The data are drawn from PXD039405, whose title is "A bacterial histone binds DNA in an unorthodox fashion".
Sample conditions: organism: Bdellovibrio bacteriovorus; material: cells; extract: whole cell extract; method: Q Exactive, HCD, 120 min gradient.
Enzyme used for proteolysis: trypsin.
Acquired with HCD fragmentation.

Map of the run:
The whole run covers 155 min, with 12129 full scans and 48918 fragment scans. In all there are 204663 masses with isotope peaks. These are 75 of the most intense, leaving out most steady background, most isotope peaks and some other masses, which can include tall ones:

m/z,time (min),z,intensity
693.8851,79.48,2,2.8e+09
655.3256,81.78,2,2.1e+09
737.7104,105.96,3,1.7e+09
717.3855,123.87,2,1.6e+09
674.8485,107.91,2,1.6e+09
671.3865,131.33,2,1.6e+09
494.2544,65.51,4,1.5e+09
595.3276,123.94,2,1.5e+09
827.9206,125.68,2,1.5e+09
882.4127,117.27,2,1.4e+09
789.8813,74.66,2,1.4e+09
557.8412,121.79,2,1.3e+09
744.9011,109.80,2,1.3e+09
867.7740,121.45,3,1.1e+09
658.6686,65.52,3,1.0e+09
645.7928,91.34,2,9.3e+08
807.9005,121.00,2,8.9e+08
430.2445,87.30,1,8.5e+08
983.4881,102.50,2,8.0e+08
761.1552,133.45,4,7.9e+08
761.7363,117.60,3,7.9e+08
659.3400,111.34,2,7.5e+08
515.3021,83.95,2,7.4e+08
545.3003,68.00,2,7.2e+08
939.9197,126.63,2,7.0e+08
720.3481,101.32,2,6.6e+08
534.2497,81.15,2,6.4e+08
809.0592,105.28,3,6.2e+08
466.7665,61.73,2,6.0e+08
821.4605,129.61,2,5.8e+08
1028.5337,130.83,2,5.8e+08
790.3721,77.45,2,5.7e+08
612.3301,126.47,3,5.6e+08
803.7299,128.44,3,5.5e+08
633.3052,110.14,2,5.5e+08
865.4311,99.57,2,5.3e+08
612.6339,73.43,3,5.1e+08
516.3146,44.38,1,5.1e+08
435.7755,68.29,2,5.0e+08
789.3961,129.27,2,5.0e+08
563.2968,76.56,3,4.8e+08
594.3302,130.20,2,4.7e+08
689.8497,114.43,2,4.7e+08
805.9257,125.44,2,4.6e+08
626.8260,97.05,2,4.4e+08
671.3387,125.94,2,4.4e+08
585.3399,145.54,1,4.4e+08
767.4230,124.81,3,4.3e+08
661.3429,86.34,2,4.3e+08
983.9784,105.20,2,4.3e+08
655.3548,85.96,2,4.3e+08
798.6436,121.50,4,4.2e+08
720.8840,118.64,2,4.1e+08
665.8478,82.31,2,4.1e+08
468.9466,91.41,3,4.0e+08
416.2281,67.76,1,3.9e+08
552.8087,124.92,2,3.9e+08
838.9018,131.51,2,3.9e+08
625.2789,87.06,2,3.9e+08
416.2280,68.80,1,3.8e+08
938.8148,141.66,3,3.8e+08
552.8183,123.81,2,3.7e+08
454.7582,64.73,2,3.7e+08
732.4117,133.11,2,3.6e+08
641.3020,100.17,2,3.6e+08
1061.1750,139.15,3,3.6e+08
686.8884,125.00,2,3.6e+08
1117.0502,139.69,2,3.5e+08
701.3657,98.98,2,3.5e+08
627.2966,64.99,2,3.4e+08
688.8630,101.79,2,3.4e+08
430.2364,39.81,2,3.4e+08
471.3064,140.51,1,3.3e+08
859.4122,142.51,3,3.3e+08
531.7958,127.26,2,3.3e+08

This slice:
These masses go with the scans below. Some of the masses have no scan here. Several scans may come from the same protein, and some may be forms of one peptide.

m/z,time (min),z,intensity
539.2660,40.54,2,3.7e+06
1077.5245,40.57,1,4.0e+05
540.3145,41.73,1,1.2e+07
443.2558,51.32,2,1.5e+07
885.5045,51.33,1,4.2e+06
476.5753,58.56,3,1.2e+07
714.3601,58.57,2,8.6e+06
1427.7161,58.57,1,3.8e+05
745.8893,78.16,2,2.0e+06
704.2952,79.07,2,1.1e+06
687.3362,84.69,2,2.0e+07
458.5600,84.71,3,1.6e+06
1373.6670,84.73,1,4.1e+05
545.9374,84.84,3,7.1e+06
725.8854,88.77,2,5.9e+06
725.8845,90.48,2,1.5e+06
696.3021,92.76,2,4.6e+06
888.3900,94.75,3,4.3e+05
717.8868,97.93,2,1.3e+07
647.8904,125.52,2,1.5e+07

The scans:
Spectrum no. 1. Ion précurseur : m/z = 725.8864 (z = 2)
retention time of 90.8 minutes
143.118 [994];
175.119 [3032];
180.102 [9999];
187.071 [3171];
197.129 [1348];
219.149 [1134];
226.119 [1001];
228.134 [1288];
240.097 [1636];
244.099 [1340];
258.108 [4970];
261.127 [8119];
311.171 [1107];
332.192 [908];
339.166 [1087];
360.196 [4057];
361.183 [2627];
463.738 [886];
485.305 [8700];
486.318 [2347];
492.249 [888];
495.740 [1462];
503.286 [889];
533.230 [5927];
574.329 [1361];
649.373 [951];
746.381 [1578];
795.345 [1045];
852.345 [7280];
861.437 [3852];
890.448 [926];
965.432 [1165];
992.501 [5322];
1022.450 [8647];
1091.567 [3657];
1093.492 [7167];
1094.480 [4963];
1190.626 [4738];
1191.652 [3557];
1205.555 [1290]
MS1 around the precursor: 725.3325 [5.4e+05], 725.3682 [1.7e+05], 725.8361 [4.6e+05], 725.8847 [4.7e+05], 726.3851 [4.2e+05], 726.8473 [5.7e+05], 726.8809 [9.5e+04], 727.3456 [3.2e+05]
First choice: LM(ox)VVSEQYPQLK
Chance of being right: 90%
Explained peaks:
143.118 [994] (?);
175.119 [3032] (?);
180.102 [9999] (?);
187.071 [3171] (?);
197.129 [1348] (b2-CH4SO+);
219.149 [1134] (?);
226.119 [1001] (?);
228.134 [1288] (?);
240.097 [1636] (?);
244.099 [1340] (?);
258.108 [4970] (?);
261.127 [8119] (b2+);
311.171 [1107] (?);
332.192 [908] (?);
339.166 [1087] (?);
360.196 [4057] (b3+);
361.183 [2627] (?);
463.738 [886] (?);
485.305 [8700] (y4+);
486.318 [2347] (?);
492.249 [888] (?);
495.740 [1462] (?);
503.286 [889] (?);
533.230 [5927] (?);
574.329 [1361] (?);
649.373 [951] (?);
746.381 [1578] (?);
795.345 [1045] (?);
852.345 [7280] (?);
861.437 [3852] (?);
890.448 [926] (?);
965.432 [1165] (?);
992.501 [5322] (y8+);
1022.450 [8647] (?);
1091.567 [3657] (y9+);
1093.492 [7167] (?);
1094.480 [4963] (?);
1190.626 [4738] (y10+);
1191.652 [3557] (?);
1205.555 [1290] (?)
Likely also present: EGAVAGIGFDGDADR (2+), giving y1+ 175.119, b2+ 187.071, b3+ 258.108, y3+ 361.183, y5+ 533.230, y8+ 852.345, y9+ 965.432, y10+ 1022.450, y11+ 1093.492

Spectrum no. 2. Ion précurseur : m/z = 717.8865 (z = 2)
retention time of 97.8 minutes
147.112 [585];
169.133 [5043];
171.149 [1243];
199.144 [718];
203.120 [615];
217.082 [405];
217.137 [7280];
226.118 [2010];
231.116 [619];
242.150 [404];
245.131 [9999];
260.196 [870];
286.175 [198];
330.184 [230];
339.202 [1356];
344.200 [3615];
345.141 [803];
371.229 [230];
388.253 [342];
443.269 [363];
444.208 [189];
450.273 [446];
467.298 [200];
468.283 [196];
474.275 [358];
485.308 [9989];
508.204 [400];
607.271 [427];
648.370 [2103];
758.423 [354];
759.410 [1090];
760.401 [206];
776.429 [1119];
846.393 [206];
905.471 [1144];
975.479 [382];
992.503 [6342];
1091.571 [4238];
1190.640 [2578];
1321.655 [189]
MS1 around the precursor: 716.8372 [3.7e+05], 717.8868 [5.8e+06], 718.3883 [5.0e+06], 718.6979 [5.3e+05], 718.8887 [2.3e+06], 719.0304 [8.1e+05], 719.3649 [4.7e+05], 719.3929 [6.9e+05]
Against scan 1, this peptide measures about 16.00 Da lighter. Shared peaks include that scan's y4+, y8+, y9+ and y10+. Shifted by that mass: that scan's b2+ to 245.131, b3+ to 344.200.
First choice: LMVVSEQYPQLK
Chance of being right: 99%
Explained peaks:
147.112 [585] (y1+);
169.133 [5043] (?);
171.149 [1243] (int VV-CO);
199.144 [718] (int VV);
203.120 [615] (int MV-CO);
217.082 [405] (int SE);
217.137 [7280] (a2+);
226.118 [2010] (int PQ);
231.116 [619] (int MV);
242.150 [404] (int QL);
245.131 [9999] (b2+);
260.196 [870] (y2+);
286.175 [198] (int VVS);
330.184 [230] (int MVV);
339.202 [1356] (int PQL);
344.200 [3615] (b3+);
345.141 [803] (int SEQ);
371.229 [230] (y3-NH3+);
388.253 [342] (y3+);
443.269 [363] (b4+);
444.208 [189] (int VSEQ);
450.273 [446] (?);
467.298 [200] (y4-H2O+);
468.283 [196] (y4-NH3+);
474.275 [358] (?);
485.308 [9989] (y4+);
508.204 [400] (int SEQY);
607.271 [427] (?);
648.370 [2103] (y5+);
758.423 [354] (?);
759.410 [1090] (y6-NH3+);
760.401 [206] (?);
776.429 [1119] (y6+);
846.393 [206] (?);
905.471 [1144] (y7+);
975.479 [382] (y8-NH3+);
992.503 [6342] (y8+);
1091.571 [4238] (y9+);
1190.640 [2578] (y10+);
1321.655 [189] (?)

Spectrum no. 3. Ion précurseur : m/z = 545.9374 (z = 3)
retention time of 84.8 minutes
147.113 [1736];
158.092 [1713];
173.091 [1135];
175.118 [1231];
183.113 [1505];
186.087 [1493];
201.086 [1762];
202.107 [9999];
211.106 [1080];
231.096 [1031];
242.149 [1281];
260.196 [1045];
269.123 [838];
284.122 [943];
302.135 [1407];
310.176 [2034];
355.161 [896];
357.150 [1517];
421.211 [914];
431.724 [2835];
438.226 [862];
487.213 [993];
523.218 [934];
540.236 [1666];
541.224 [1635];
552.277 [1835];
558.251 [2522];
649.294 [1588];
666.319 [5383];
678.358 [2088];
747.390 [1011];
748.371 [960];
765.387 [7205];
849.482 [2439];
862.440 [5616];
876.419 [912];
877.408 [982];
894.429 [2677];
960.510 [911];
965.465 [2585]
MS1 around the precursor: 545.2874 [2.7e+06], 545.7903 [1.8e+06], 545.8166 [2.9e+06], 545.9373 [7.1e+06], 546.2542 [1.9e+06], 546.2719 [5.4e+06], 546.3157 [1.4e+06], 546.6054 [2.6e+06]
First choice: NATEAALAEVNNQYK
Chance of being right: 99%
Explained peaks:
147.113 [1736] (y1+);
158.092 [1713] (a2+);
173.091 [1135] (int AT);
175.118 [1231] (?);
183.113 [1505] (?);
186.087 [1493] (b2+);
201.086 [1762] (int EA);
202.107 [9999] (?);
211.106 [1080] (y3-NH3++);
231.096 [1031] (int TE);
242.149 [1281] (?);
260.196 [1045] (?);
269.123 [838] (b3-H2O+);
284.122 [943] (int ATE-H2O);
302.135 [1407] (int ATE);
310.176 [2034] (y2+);
355.161 [896] (?);
357.150 [1517] (int NNQ);
421.211 [914] (y3-NH3+);
431.724 [2835] (?);
438.226 [862] (?);
487.213 [993] (b5+);
523.218 [934] (?);
540.236 [1666] (b6-H2O+);
541.224 [1635] (b6-NH3+);
552.277 [1835] (y4+);
558.251 [2522] (b6+);
649.294 [1588] (y5-NH3+);
666.319 [5383] (y5+);
678.358 [2088] (?);
747.390 [1011] (?);
748.371 [960] (?);
765.387 [7205] (y6+);
849.482 [2439] (?);
862.440 [5616] (?);
876.419 [912] (y7-H2O+);
877.408 [982] (y7-NH3+);
894.429 [2677] (y7+);
960.510 [911] (?);
965.465 [2585] (y8+)

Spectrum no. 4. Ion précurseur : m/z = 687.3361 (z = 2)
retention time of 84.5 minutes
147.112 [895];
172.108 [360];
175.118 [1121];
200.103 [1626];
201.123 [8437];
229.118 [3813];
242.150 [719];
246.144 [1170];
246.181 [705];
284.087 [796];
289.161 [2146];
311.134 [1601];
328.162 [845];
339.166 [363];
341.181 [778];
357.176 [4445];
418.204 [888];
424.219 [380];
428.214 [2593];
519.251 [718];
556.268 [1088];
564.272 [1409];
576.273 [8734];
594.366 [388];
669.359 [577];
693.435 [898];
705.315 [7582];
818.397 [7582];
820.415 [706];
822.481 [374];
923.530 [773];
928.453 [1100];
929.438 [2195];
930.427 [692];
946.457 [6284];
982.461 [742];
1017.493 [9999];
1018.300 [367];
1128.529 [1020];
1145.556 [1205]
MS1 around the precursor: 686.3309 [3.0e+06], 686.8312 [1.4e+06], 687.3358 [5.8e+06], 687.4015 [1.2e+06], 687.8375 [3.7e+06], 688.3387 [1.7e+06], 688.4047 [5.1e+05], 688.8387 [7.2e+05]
First choice: DLQAQLEGTENR
Chance of being right: 99%
Explained peaks:
147.112 [895] (?);
172.108 [360] (int QA-CO);
175.118 [1121] (y1+);
200.103 [1626] (int QA);
201.123 [8437] (a2+);
229.118 [3813] (b2+);
242.150 [719] (int LQ);
246.144 [1170] (?);
246.181 [705] (?);
284.087 [796] (?);
289.161 [2146] (y2+);
311.134 [1601] (?);
328.162 [845] (int QAQ);
339.166 [363] (b3-H2O+);
341.181 [778] (?);
357.176 [4445] (b3+);
418.204 [888] (y3+);
424.219 [380] (?);
428.214 [2593] (b4+);
519.251 [718] (y4+);
556.268 [1088] (b5+);
564.272 [1409] (y10-H2O++);
576.273 [8734] (y5+);
594.366 [388] (?);
669.359 [577] (b6+);
693.435 [898] (?);
705.315 [7582] (y6+);
818.397 [7582] (y7+);
820.415 [706] (?);
822.481 [374] (?);
923.530 [773] (?);
928.453 [1100] (y8-H2O+);
929.438 [2195] (y8-NH3+);
930.427 [692] (?);
946.457 [6284] (y8+);
982.461 [742] (?);
1017.493 [9999] (y9+);
1018.300 [367] (?);
1128.529 [1020] (y10-NH3+);
1145.556 [1205] (y10+)

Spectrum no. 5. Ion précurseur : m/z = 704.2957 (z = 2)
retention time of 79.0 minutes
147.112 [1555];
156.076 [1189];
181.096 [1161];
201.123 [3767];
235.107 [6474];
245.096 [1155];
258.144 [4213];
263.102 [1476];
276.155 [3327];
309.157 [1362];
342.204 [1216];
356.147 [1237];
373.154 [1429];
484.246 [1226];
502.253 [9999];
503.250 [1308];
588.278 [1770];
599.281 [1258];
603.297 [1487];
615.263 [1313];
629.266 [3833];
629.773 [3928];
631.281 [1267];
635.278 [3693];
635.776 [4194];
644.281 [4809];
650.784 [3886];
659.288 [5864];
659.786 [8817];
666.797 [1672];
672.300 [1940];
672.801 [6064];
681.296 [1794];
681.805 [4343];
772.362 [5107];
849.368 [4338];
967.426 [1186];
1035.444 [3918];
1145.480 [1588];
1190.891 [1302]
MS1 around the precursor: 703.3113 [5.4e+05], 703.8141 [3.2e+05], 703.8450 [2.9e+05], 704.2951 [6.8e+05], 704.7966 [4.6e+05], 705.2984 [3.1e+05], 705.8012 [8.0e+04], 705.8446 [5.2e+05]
First choice: M(ox)PQWDMTPEEK
Chance of being right: 90%
Explained peaks:
147.112 [1555] (y1+);
156.076 [1189] (?);
181.096 [1161] (b2-CH4SO+);
201.123 [3767] (?);
235.107 [6474] (?);
245.096 [1155] (b2+);
258.144 [4213] (y2-H2O+);
263.102 [1476] (?);
276.155 [3327] (y2+);
309.157 [1362] (b3-CH4SO+);
342.204 [1216] (?);
356.147 [1237] (int PEE);
373.154 [1429] (b3+);
484.246 [1226] (?);
502.253 [9999] (y4+);
503.250 [1308] (?);
588.278 [1770] (?);
599.281 [1258] (?);
603.297 [1487] (y5+);
615.263 [1313] (?);
629.266 [3833] (?);
629.773 [3928] (?);
631.281 [1267] (?);
635.278 [3693] (?);
635.776 [4194] (?);
644.281 [4809] (?);
650.784 [3886] (?);
659.288 [5864] (?);
659.786 [8817] (?);
666.797 [1672] (?);
672.300 [1940] (parent-CH4SO++);
672.801 [6064] (?);
681.296 [1794] (?);
681.805 [4343] (?);
772.362 [5107] (?);
849.368 [4338] (y7+);
967.426 [1186] (?);
1035.444 [3918] (y8+);
1145.480 [1588] (?);
1190.891 [1302] (?)

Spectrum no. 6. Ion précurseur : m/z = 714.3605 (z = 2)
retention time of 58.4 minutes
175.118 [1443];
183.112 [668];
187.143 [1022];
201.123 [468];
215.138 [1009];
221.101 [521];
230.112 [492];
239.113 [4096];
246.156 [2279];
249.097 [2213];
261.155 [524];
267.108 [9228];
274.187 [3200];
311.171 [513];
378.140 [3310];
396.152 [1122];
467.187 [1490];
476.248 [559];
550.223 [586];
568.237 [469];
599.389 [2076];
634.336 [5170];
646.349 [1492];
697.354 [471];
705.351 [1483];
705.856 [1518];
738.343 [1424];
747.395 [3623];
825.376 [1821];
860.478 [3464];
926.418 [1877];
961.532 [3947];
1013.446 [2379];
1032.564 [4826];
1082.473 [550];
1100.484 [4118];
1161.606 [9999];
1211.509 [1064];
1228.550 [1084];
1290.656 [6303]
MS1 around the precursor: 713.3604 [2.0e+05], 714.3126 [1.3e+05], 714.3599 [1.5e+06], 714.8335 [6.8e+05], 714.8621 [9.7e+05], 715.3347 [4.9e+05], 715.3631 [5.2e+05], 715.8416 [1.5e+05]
First choice: HEEATLTAVTEAR
Chance of being right: 99%
Explained peaks:
175.118 [1443] (y1+);
183.112 [668] (?);
187.143 [1022] (int TL-CO);
201.123 [468] (?);
215.138 [1009] (int TL);
221.101 [521] (?);
230.112 [492] (?);
239.113 [4096] (a2+);
246.156 [2279] (y2+);
249.097 [2213] (b2-H2O+);
261.155 [524] (?);
267.108 [9228] (b2+);
274.187 [3200] (?);
311.171 [513] (?);
378.140 [3310] (b3-H2O+);
396.152 [1122] (b3+);
467.187 [1490] (b4+);
476.248 [559] (y4+);
550.223 [586] (b5-H2O+);
568.237 [469] (b5+);
599.389 [2076] (?);
634.336 [5170] (?);
646.349 [1492] (y6+);
697.354 [471] (?);
705.351 [1483] (parent-H2O++);
705.856 [1518] (parent-H2O++ 13C);
738.343 [1424] (?);
747.395 [3623] (y7+);
825.376 [1821] (?);
860.478 [3464] (y8+);
926.418 [1877] (?);
961.532 [3947] (y9+);
1013.446 [2379] (?);
1032.564 [4826] (y10+);
1082.473 [550] (?);
1100.484 [4118] (?);
1161.606 [9999] (y11+);
1211.509 [1064] (?);
1228.550 [1084] (?);
1290.656 [6303] (y12+)
Likely also present: VTQSSTSSFDDVR (2+), giving b2+ 201.123, y2+ 274.187, y6+ 738.343, y7+ 825.376, y8+ 926.418, y9+ 1013.446, y10+ 1100.484

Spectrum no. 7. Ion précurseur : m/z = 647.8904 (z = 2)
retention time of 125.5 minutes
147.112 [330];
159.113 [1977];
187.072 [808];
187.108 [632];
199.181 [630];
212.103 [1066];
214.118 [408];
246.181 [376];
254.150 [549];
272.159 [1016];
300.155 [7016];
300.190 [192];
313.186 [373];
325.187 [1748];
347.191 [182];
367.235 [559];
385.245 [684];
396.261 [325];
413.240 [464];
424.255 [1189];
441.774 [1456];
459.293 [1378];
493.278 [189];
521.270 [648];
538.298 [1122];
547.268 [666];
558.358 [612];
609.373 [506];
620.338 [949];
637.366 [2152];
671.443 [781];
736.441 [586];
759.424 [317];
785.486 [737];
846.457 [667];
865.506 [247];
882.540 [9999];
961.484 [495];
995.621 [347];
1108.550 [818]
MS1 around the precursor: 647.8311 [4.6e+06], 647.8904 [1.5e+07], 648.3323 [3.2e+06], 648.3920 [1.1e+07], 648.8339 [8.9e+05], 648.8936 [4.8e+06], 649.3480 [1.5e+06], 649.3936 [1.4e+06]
First choice: ADLIPNLVNVVK
Chance of being right: 99%
Explained peaks:
147.112 [330] (y1+);
159.113 [1977] (?);
187.072 [808] (b2+);
187.108 [632] (?);
199.181 [630] (?);
212.103 [1066] (int PN);
214.118 [408] (int VN);
246.181 [376] (y2+);
254.150 [549] (?);
272.159 [1016] (a3+);
300.155 [7016] (b3+);
300.190 [192] (?);
313.186 [373] (int VNV);
325.187 [1748] (int IPN);
347.191 [182] (?);
367.235 [559] (?);
385.245 [684] (a4+);
396.261 [325] (?);
413.240 [464] (b4+);
424.255 [1189] (int PNLV);
441.774 [1456] (y8++);
459.293 [1378] (y4+);
493.278 [189] (?);
521.270 [648] (?);
538.298 [1122] (int PNLVN);
547.268 [666] (?);
558.358 [612] (y5+);
609.373 [506] (?);
620.338 [949] (?);
637.366 [2152] (int PNLVNV);
671.443 [781] (y6+);
736.441 [586] (?);
759.424 [317] (?);
785.486 [737] (y7+);
846.457 [667] (?);
865.506 [247] (y8-NH3+);
882.540 [9999] (y8+);
961.484 [495] (?);
995.621 [347] (y9+);
1108.550 [818] (?)

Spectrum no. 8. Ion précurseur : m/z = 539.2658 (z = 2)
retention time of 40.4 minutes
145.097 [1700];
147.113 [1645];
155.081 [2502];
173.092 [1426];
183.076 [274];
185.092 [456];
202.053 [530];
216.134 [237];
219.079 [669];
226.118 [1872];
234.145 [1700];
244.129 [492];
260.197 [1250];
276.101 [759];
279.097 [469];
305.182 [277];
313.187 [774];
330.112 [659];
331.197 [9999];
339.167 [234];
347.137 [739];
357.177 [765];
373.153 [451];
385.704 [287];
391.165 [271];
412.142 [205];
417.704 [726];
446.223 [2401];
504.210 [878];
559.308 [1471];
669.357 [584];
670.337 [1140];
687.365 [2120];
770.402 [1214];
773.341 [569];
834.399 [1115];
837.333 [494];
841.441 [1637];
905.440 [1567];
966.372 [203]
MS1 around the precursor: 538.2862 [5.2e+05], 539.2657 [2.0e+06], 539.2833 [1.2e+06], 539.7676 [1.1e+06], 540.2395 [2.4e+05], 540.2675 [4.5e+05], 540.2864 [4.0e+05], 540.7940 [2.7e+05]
First choice: ATAM(ox)QIDPSK
Chance of being right: 99%
Explained peaks:
145.097 [1700] (a2+);
147.113 [1645] (y1+);
155.081 [2502] (b2-H2O+);
173.092 [1426] (b2+);
183.076 [274] (?);
185.092 [456] (int PS);
202.053 [530] (?);
216.134 [237] (a3+);
219.079 [669] (int AM(ox));
226.118 [1872] (b3-H2O+);
234.145 [1700] (y2+);
244.129 [492] (b3+);
260.197 [1250] (?);
276.101 [759] (int M(ox)Q);
279.097 [469] (?);
305.182 [277] (?);
313.187 [774] (y3-H2O+);
330.112 [659] (?);
331.197 [9999] (y3+);
339.167 [234] (?);
347.137 [739] (int AM(ox)Q);
357.177 [765] (int QID);
373.153 [451] (b4-H2O+);
385.704 [287] (y7-CH4SO++);
391.165 [271] (b4+);
412.142 [205] (?);
417.704 [726] (y7++);
446.223 [2401] (y4+);
504.210 [878] (int M(ox)QID);
559.308 [1471] (y5+);
669.357 [584] (y6-H2O+);
670.337 [1140] (y6-NH3+);
687.365 [2120] (y6+);
770.402 [1214] (y7-CH4SO+);
773.341 [569] (?);
834.399 [1115] (y7+);
837.333 [494] (?);
841.441 [1637] (y8-CH4SO+);
905.440 [1567] (y8+);
966.372 [203] (?)

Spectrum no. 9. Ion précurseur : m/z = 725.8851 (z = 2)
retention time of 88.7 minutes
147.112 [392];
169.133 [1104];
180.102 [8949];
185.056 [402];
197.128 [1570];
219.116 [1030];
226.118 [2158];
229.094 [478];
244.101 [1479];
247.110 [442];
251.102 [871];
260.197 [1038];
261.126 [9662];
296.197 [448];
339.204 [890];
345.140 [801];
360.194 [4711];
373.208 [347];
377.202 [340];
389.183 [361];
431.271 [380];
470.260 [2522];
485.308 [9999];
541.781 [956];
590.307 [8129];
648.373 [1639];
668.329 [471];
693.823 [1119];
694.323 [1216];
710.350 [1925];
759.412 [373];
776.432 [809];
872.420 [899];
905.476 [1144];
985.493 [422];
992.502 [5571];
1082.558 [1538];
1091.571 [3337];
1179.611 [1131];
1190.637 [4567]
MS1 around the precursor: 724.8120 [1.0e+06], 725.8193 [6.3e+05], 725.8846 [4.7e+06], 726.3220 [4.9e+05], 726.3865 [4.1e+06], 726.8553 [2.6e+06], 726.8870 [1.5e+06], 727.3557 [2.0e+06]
The same precursor as scan 1, but 2 min earlier. Recurring here: that scan's b2+, b3+, y4+, y8+, y9+ and y10+.
First choice: LM(ox)VVSEQYPQLK
Chance of being right: 99%
Explained peaks:
147.112 [392] (y1+);
169.133 [1104] (?);
180.102 [8949] (?);
185.056 [402] (?);
197.128 [1570] (b2-CH4SO+);
219.116 [1030] (int M(ox)V-CO);
226.118 [2158] (int PQ);
229.094 [478] (?);
244.101 [1479] (?);
247.110 [442] (int M(ox)V);
251.102 [871] (?);
260.197 [1038] (y2+);
261.126 [9662] (b2+);
296.197 [448] (b3-CH4SO+);
339.204 [890] (int PQL);
345.140 [801] (int SEQ);
360.194 [4711] (b3+);
373.208 [347] (?);
377.202 [340] (?);
389.183 [361] (int QYP);
431.271 [380] (?);
470.260 [2522] (?);
485.308 [9999] (y4+);
541.781 [956] (?);
590.307 [8129] (?);
648.373 [1639] (y5+);
668.329 [471] (?);
693.823 [1119] (?);
694.323 [1216] (?);
710.350 [1925] (?);
759.412 [373] (?);
776.432 [809] (y6+);
872.420 [899] (?);
905.476 [1144] (y7+);
985.493 [422] (?);
992.502 [5571] (y8+);
1082.558 [1538] (?);
1091.571 [3337] (y9+);
1179.611 [1131] (?);
1190.637 [4567] (y10+)
Likely also present: DSAPPLMEAAPPEK (2+), giving y3+ 373.208, y4+ 470.260, y8+ 872.420, y10+ 1082.558, y11+ 1179.611

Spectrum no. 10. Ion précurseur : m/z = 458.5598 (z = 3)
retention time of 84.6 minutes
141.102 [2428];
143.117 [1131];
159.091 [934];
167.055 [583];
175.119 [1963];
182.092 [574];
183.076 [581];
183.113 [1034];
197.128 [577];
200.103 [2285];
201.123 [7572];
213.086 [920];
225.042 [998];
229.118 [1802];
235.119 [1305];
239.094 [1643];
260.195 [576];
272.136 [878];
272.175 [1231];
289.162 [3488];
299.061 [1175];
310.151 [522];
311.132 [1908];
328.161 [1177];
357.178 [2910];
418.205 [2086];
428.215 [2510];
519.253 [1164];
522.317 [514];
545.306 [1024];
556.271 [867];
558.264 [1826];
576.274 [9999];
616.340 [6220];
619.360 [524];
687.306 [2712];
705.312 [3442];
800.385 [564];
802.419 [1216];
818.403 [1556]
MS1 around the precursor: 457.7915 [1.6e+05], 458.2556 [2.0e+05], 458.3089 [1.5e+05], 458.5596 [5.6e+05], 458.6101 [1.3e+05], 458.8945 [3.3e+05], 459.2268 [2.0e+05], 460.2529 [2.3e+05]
Same neutral mass as scan 4, at another charge and at about the same time. Recurring here: scan 4's b5+, y1+, y2+, y3+, y4+, y5+, y6+ and y7+.
First choice: DLQAQLEGTENR
Chance of being right: 99%
Explained peaks:
141.102 [2428] (?);
143.117 [1131] (?);
159.091 [934] (?);
167.055 [583] (?);
175.119 [1963] (y1+);
182.092 [574] (?);
183.076 [581] (?);
183.113 [1034] (?);
197.128 [577] (?);
200.103 [2285] (int QA);
201.123 [7572] (a2+);
213.086 [920] (?);
225.042 [998] (?);
229.118 [1802] (b2+);
235.119 [1305] (?);
239.094 [1643] (?);
260.195 [576] (?);
272.136 [878] (y2-NH3+);
272.175 [1231] (?);
289.162 [3488] (y2+);
299.061 [1175] (?);
310.151 [522] (?);
311.132 [1908] (?);
328.161 [1177] (int QAQ);
357.178 [2910] (b3+);
418.205 [2086] (y3+);
428.215 [2510] (b4+);
519.253 [1164] (y4+);
522.317 [514] (?);
545.306 [1024] (?);
556.271 [867] (b5+);
558.264 [1826] (y5-H2O+);
576.274 [9999] (y5+);
616.340 [6220] (?);
619.360 [524] (?);
687.306 [2712] (y6-H2O+);
705.312 [3442] (y6+);
800.385 [564] (y7-H2O+);
802.419 [1216] (?);
818.403 [1556] (y7+)

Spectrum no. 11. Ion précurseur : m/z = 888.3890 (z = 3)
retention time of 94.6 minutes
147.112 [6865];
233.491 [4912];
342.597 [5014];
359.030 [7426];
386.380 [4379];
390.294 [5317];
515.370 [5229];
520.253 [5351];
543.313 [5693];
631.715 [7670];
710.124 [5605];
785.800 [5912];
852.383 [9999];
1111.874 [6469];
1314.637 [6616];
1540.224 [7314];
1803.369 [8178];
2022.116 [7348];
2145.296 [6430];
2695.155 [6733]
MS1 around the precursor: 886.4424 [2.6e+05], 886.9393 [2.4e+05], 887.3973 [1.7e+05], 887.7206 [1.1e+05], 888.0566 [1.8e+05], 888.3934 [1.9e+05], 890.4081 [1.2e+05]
First choice: unassigned

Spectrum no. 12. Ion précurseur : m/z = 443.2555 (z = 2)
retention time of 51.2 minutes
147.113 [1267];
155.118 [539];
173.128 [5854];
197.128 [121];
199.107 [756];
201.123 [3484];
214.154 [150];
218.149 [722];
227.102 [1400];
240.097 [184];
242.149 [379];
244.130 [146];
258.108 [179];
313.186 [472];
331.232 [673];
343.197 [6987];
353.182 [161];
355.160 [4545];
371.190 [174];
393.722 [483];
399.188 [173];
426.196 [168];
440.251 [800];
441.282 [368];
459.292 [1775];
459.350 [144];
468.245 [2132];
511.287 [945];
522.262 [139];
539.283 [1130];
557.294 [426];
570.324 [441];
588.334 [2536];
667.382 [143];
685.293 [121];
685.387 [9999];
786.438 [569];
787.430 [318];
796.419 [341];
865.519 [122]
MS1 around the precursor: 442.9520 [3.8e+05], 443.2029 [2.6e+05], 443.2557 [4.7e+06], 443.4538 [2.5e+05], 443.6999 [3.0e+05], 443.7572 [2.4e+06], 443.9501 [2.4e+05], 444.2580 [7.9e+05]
First choice: VTPEQLAK
Chance of being right: 99%
Explained peaks:
147.113 [1267] (y1+);
155.118 [539] (?);
173.128 [5854] (a2+);
197.128 [121] (?);
199.107 [756] (int TP);
201.123 [3484] (b2+);
214.154 [150] (int QL-CO);
218.149 [722] (y2+);
227.102 [1400] (int PE);
240.097 [184] (int EQ-H2O);
242.149 [379] (int QL);
244.130 [146] (?);
258.108 [179] (int EQ);
313.186 [472] (int QLA);
331.232 [673] (y3+);
343.197 [6987] (y6++);
353.182 [161] (int EQL-H2O);
355.160 [4545] (int PEQ);
371.190 [174] (int EQL);
393.722 [483] (y7++);
399.188 [173] (?);
426.196 [168] (?);
440.251 [800] (?);
441.282 [368] (y4-H2O+);
459.292 [1775] (y4+);
459.350 [144] (?);
468.245 [2132] (int PEQL);
511.287 [945] (?);
522.262 [139] (?);
539.283 [1130] (int PEQLA);
557.294 [426] (?);
570.324 [441] (y5-H2O+);
588.334 [2536] (y5+);
667.382 [143] (y6-H2O+);
685.293 [121] (?);
685.387 [9999] (y6+);
786.438 [569] (y7+);
787.430 [318] (?);
796.419 [341] (?);
865.519 [122] (?)

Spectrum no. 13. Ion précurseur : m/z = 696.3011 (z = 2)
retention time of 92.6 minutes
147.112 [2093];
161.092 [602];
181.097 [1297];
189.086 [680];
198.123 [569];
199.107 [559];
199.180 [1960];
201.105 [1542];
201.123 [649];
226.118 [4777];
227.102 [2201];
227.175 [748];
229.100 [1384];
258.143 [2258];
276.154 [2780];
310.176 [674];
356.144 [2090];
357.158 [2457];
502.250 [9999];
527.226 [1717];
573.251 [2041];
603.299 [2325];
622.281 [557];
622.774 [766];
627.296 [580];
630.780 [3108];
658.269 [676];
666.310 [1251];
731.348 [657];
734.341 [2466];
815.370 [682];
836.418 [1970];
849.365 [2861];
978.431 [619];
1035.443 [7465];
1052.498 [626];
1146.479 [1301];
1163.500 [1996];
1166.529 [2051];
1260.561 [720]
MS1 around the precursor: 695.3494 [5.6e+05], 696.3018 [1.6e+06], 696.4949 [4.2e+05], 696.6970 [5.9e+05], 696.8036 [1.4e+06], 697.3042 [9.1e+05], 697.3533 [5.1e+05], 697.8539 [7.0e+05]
Compared with scan 5, this peptide measures about 15.99 Da lighter. Recurring here: scan 5's y1+, y2+, y4+, y5+, y7+ and y8+. Shifted by that mass: scan 5's b2+ to 229.100, b3+ to 357.158.
First choice: MPQWDMTPEEK
Chance of being right: 99%
Explained peaks:
147.112 [2093] (y1+);
161.092 [602] (?);
181.097 [1297] (int TP-H2O);
189.086 [680] (?);
198.123 [569] (int PQ-CO);
199.107 [559] (int TP);
199.180 [1960] (?);
201.105 [1542] (a2+);
201.123 [649] (?);
226.118 [4777] (int PQ);
227.102 [2201] (int PE);
227.175 [748] (?);
229.100 [1384] (b2+);
258.143 [2258] (y2-H2O+);
276.154 [2780] (y2+);
310.176 [674] (?);
356.144 [2090] (int PEE);
357.158 [2457] (b3+);
502.250 [9999] (y4+);
527.226 [1717] (int PQWD);
573.251 [2041] (y9-H2O++);
603.299 [2325] (y5+);
622.281 [557] (?);
622.774 [766] (?);
627.296 [580] (?);
630.780 [3108] (y10++);
658.269 [676] (b5+);
666.310 [1251] (?);
731.348 [657] (?);
734.341 [2466] (y6+);
815.370 [682] (?);
836.418 [1970] (?);
849.365 [2861] (y7+);
978.431 [619] (?);
1035.443 [7465] (y8+);
1052.498 [626] (?);
1146.479 [1301] (y9-NH3+);
1163.500 [1996] (y9+);
1166.529 [2051] (?);
1260.561 [720] (y10+)

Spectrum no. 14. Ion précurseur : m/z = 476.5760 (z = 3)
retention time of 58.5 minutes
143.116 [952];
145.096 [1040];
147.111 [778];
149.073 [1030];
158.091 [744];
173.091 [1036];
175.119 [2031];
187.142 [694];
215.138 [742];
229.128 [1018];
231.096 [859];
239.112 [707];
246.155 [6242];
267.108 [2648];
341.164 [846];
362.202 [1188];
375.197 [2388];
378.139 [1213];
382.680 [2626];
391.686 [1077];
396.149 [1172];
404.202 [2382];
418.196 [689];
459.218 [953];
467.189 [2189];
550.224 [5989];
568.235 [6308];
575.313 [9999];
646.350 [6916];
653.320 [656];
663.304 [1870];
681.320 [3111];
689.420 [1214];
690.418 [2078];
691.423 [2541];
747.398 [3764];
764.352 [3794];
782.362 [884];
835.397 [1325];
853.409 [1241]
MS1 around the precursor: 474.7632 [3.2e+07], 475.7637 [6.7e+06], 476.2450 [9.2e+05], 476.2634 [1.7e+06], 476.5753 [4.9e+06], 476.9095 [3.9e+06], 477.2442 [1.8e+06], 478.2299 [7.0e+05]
The same neutral mass as scan 6, at another charge and at about the same time. Shared peaks include scan 6's b2+, b3+, b4+, b5+, y1+, y2+, y6+ and y7+.
First choice: HEEATLTAVTEAR
Chance of being right: 99%
Explained peaks:
143.116 [952] (?);
145.096 [1040] (int AT-CO);
147.111 [778] (?);
149.073 [1030] (?);
158.091 [744] (y1-NH3+);
173.091 [1036] (int AT);
175.119 [2031] (y1+);
187.142 [694] (int TL-CO);
215.138 [742] (int TL);
229.128 [1018] (y2-NH3+);
231.096 [859] (int TE);
239.112 [707] (a2+);
246.155 [6242] (y2+);
267.108 [2648] (b2+);
341.164 [846] (b6++);
362.202 [1188] (?);
375.197 [2388] (y3+);
378.139 [1213] (b3-H2O+);
382.680 [2626] (b7-H2O++);
391.686 [1077] (b7++);
396.149 [1172] (b3+);
404.202 [2382] (?);
418.196 [689] (b8-H2O++);
459.218 [953] (y4-NH3+);
467.189 [2189] (b4+);
550.224 [5989] (b5-H2O+);
568.235 [6308] (b5+);
575.313 [9999] (y5+);
646.350 [6916] (y6+);
653.320 [656] (a6+);
663.304 [1870] (b6-H2O+);
681.320 [3111] (b6+);
689.420 [1214] (?);
690.418 [2078] (?);
691.423 [2541] (?);
747.398 [3764] (y7+);
764.352 [3794] (b7-H2O+);
782.362 [884] (b7+);
835.397 [1325] (b8-H2O+);
853.409 [1241] (b8+)

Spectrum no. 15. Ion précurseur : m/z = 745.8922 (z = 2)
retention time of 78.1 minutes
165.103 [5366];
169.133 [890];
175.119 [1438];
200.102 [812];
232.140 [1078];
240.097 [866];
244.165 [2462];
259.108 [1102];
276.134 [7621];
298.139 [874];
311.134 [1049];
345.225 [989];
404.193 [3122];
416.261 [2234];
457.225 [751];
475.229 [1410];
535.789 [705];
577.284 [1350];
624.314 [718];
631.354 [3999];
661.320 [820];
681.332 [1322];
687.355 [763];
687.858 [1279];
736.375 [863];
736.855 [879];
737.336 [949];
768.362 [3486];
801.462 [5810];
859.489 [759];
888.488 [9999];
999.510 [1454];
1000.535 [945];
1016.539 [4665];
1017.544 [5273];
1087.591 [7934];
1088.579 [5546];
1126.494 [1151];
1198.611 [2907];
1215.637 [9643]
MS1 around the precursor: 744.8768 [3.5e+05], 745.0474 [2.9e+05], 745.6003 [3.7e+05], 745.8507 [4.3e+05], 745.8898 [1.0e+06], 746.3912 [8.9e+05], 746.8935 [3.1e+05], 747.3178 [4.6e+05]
First choice: FQQAQSGLSQALGR
Chance of being right: 99%
Explained peaks:
165.103 [5366] (?);
169.133 [890] (?);
175.119 [1438] (y1+);
200.102 [812] (int QA);
232.140 [1078] (y2+);
240.097 [866] (?);
244.165 [2462] (?);
259.108 [1102] (b2-NH3+);
276.134 [7621] (b2+);
298.139 [874] (?);
311.134 [1049] (?);
345.225 [989] (y3+);
404.193 [3122] (b3+);
416.261 [2234] (y4+);
457.225 [751] (?);
475.229 [1410] (b4+);
535.789 [705] (?);
577.284 [1350] (?);
624.314 [718] (?);
631.354 [3999] (y6+);
661.320 [820] (?);
681.332 [1322] (?);
687.355 [763] (?);
687.858 [1279] (?);
736.375 [863] (?);
736.855 [879] (?);
737.336 [949] (?);
768.362 [3486] (?);
801.462 [5810] (y8+);
859.489 [759] (?);
888.488 [9999] (y9+);
999.510 [1454] (?);
1000.535 [945] (?);
1016.539 [4665] (y10+);
1017.544 [5273] (y10+ 13C);
1087.591 [7934] (y11+);
1088.579 [5546] (?);
1126.494 [1151] (?);
1198.611 [2907] (y12-NH3+);
1215.637 [9643] (y12+)

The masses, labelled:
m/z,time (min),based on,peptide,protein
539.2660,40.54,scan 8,ATAM(ox)QIDPSK,lemA
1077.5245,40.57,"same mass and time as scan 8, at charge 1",ATAM(ox)QIDPSK,lemA
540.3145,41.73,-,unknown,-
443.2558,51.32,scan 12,VTPEQLAK,lemA
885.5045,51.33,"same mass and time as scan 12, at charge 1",VTPEQLAK,lemA
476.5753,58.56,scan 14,HEEATLTAVTEAR,lemA
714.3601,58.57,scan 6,HEEATLTAVTEAR,lemA
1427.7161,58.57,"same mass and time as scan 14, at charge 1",HEEATLTAVTEAR,lemA
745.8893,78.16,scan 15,FQQAQSGLSQALGR,lemA
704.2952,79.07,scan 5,M(ox)PQWDMTPEEK,lemA
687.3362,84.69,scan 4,DLQAQLEGTENR,lemA
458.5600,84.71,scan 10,DLQAQLEGTENR,lemA
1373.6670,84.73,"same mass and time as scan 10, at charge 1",DLQAQLEGTENR,lemA
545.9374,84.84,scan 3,NATEAALAEVNNQYK,lemA
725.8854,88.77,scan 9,LM(ox)VVSEQYPQLK,lemA
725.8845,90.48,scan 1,LM(ox)VVSEQYPQLK,lemA
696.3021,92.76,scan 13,MPQWDMTPEEK,lemA
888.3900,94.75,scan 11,unknown,-
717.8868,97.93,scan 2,LMVVSEQYPQLK,lemA
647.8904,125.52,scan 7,ADLIPNLVNVVK,lemA

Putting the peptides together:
- Scans 1, 2, 3, 4, 5, 6, 7, 8, 9, 10, 12, 13, 14 and 15: 9 peptides of Probable lipoprotein (lemA, Q6MNN7). These scans cover residues 29-43, 46-57, 62-74, 77-120, 127-138 and 175-185 of its 196 residues.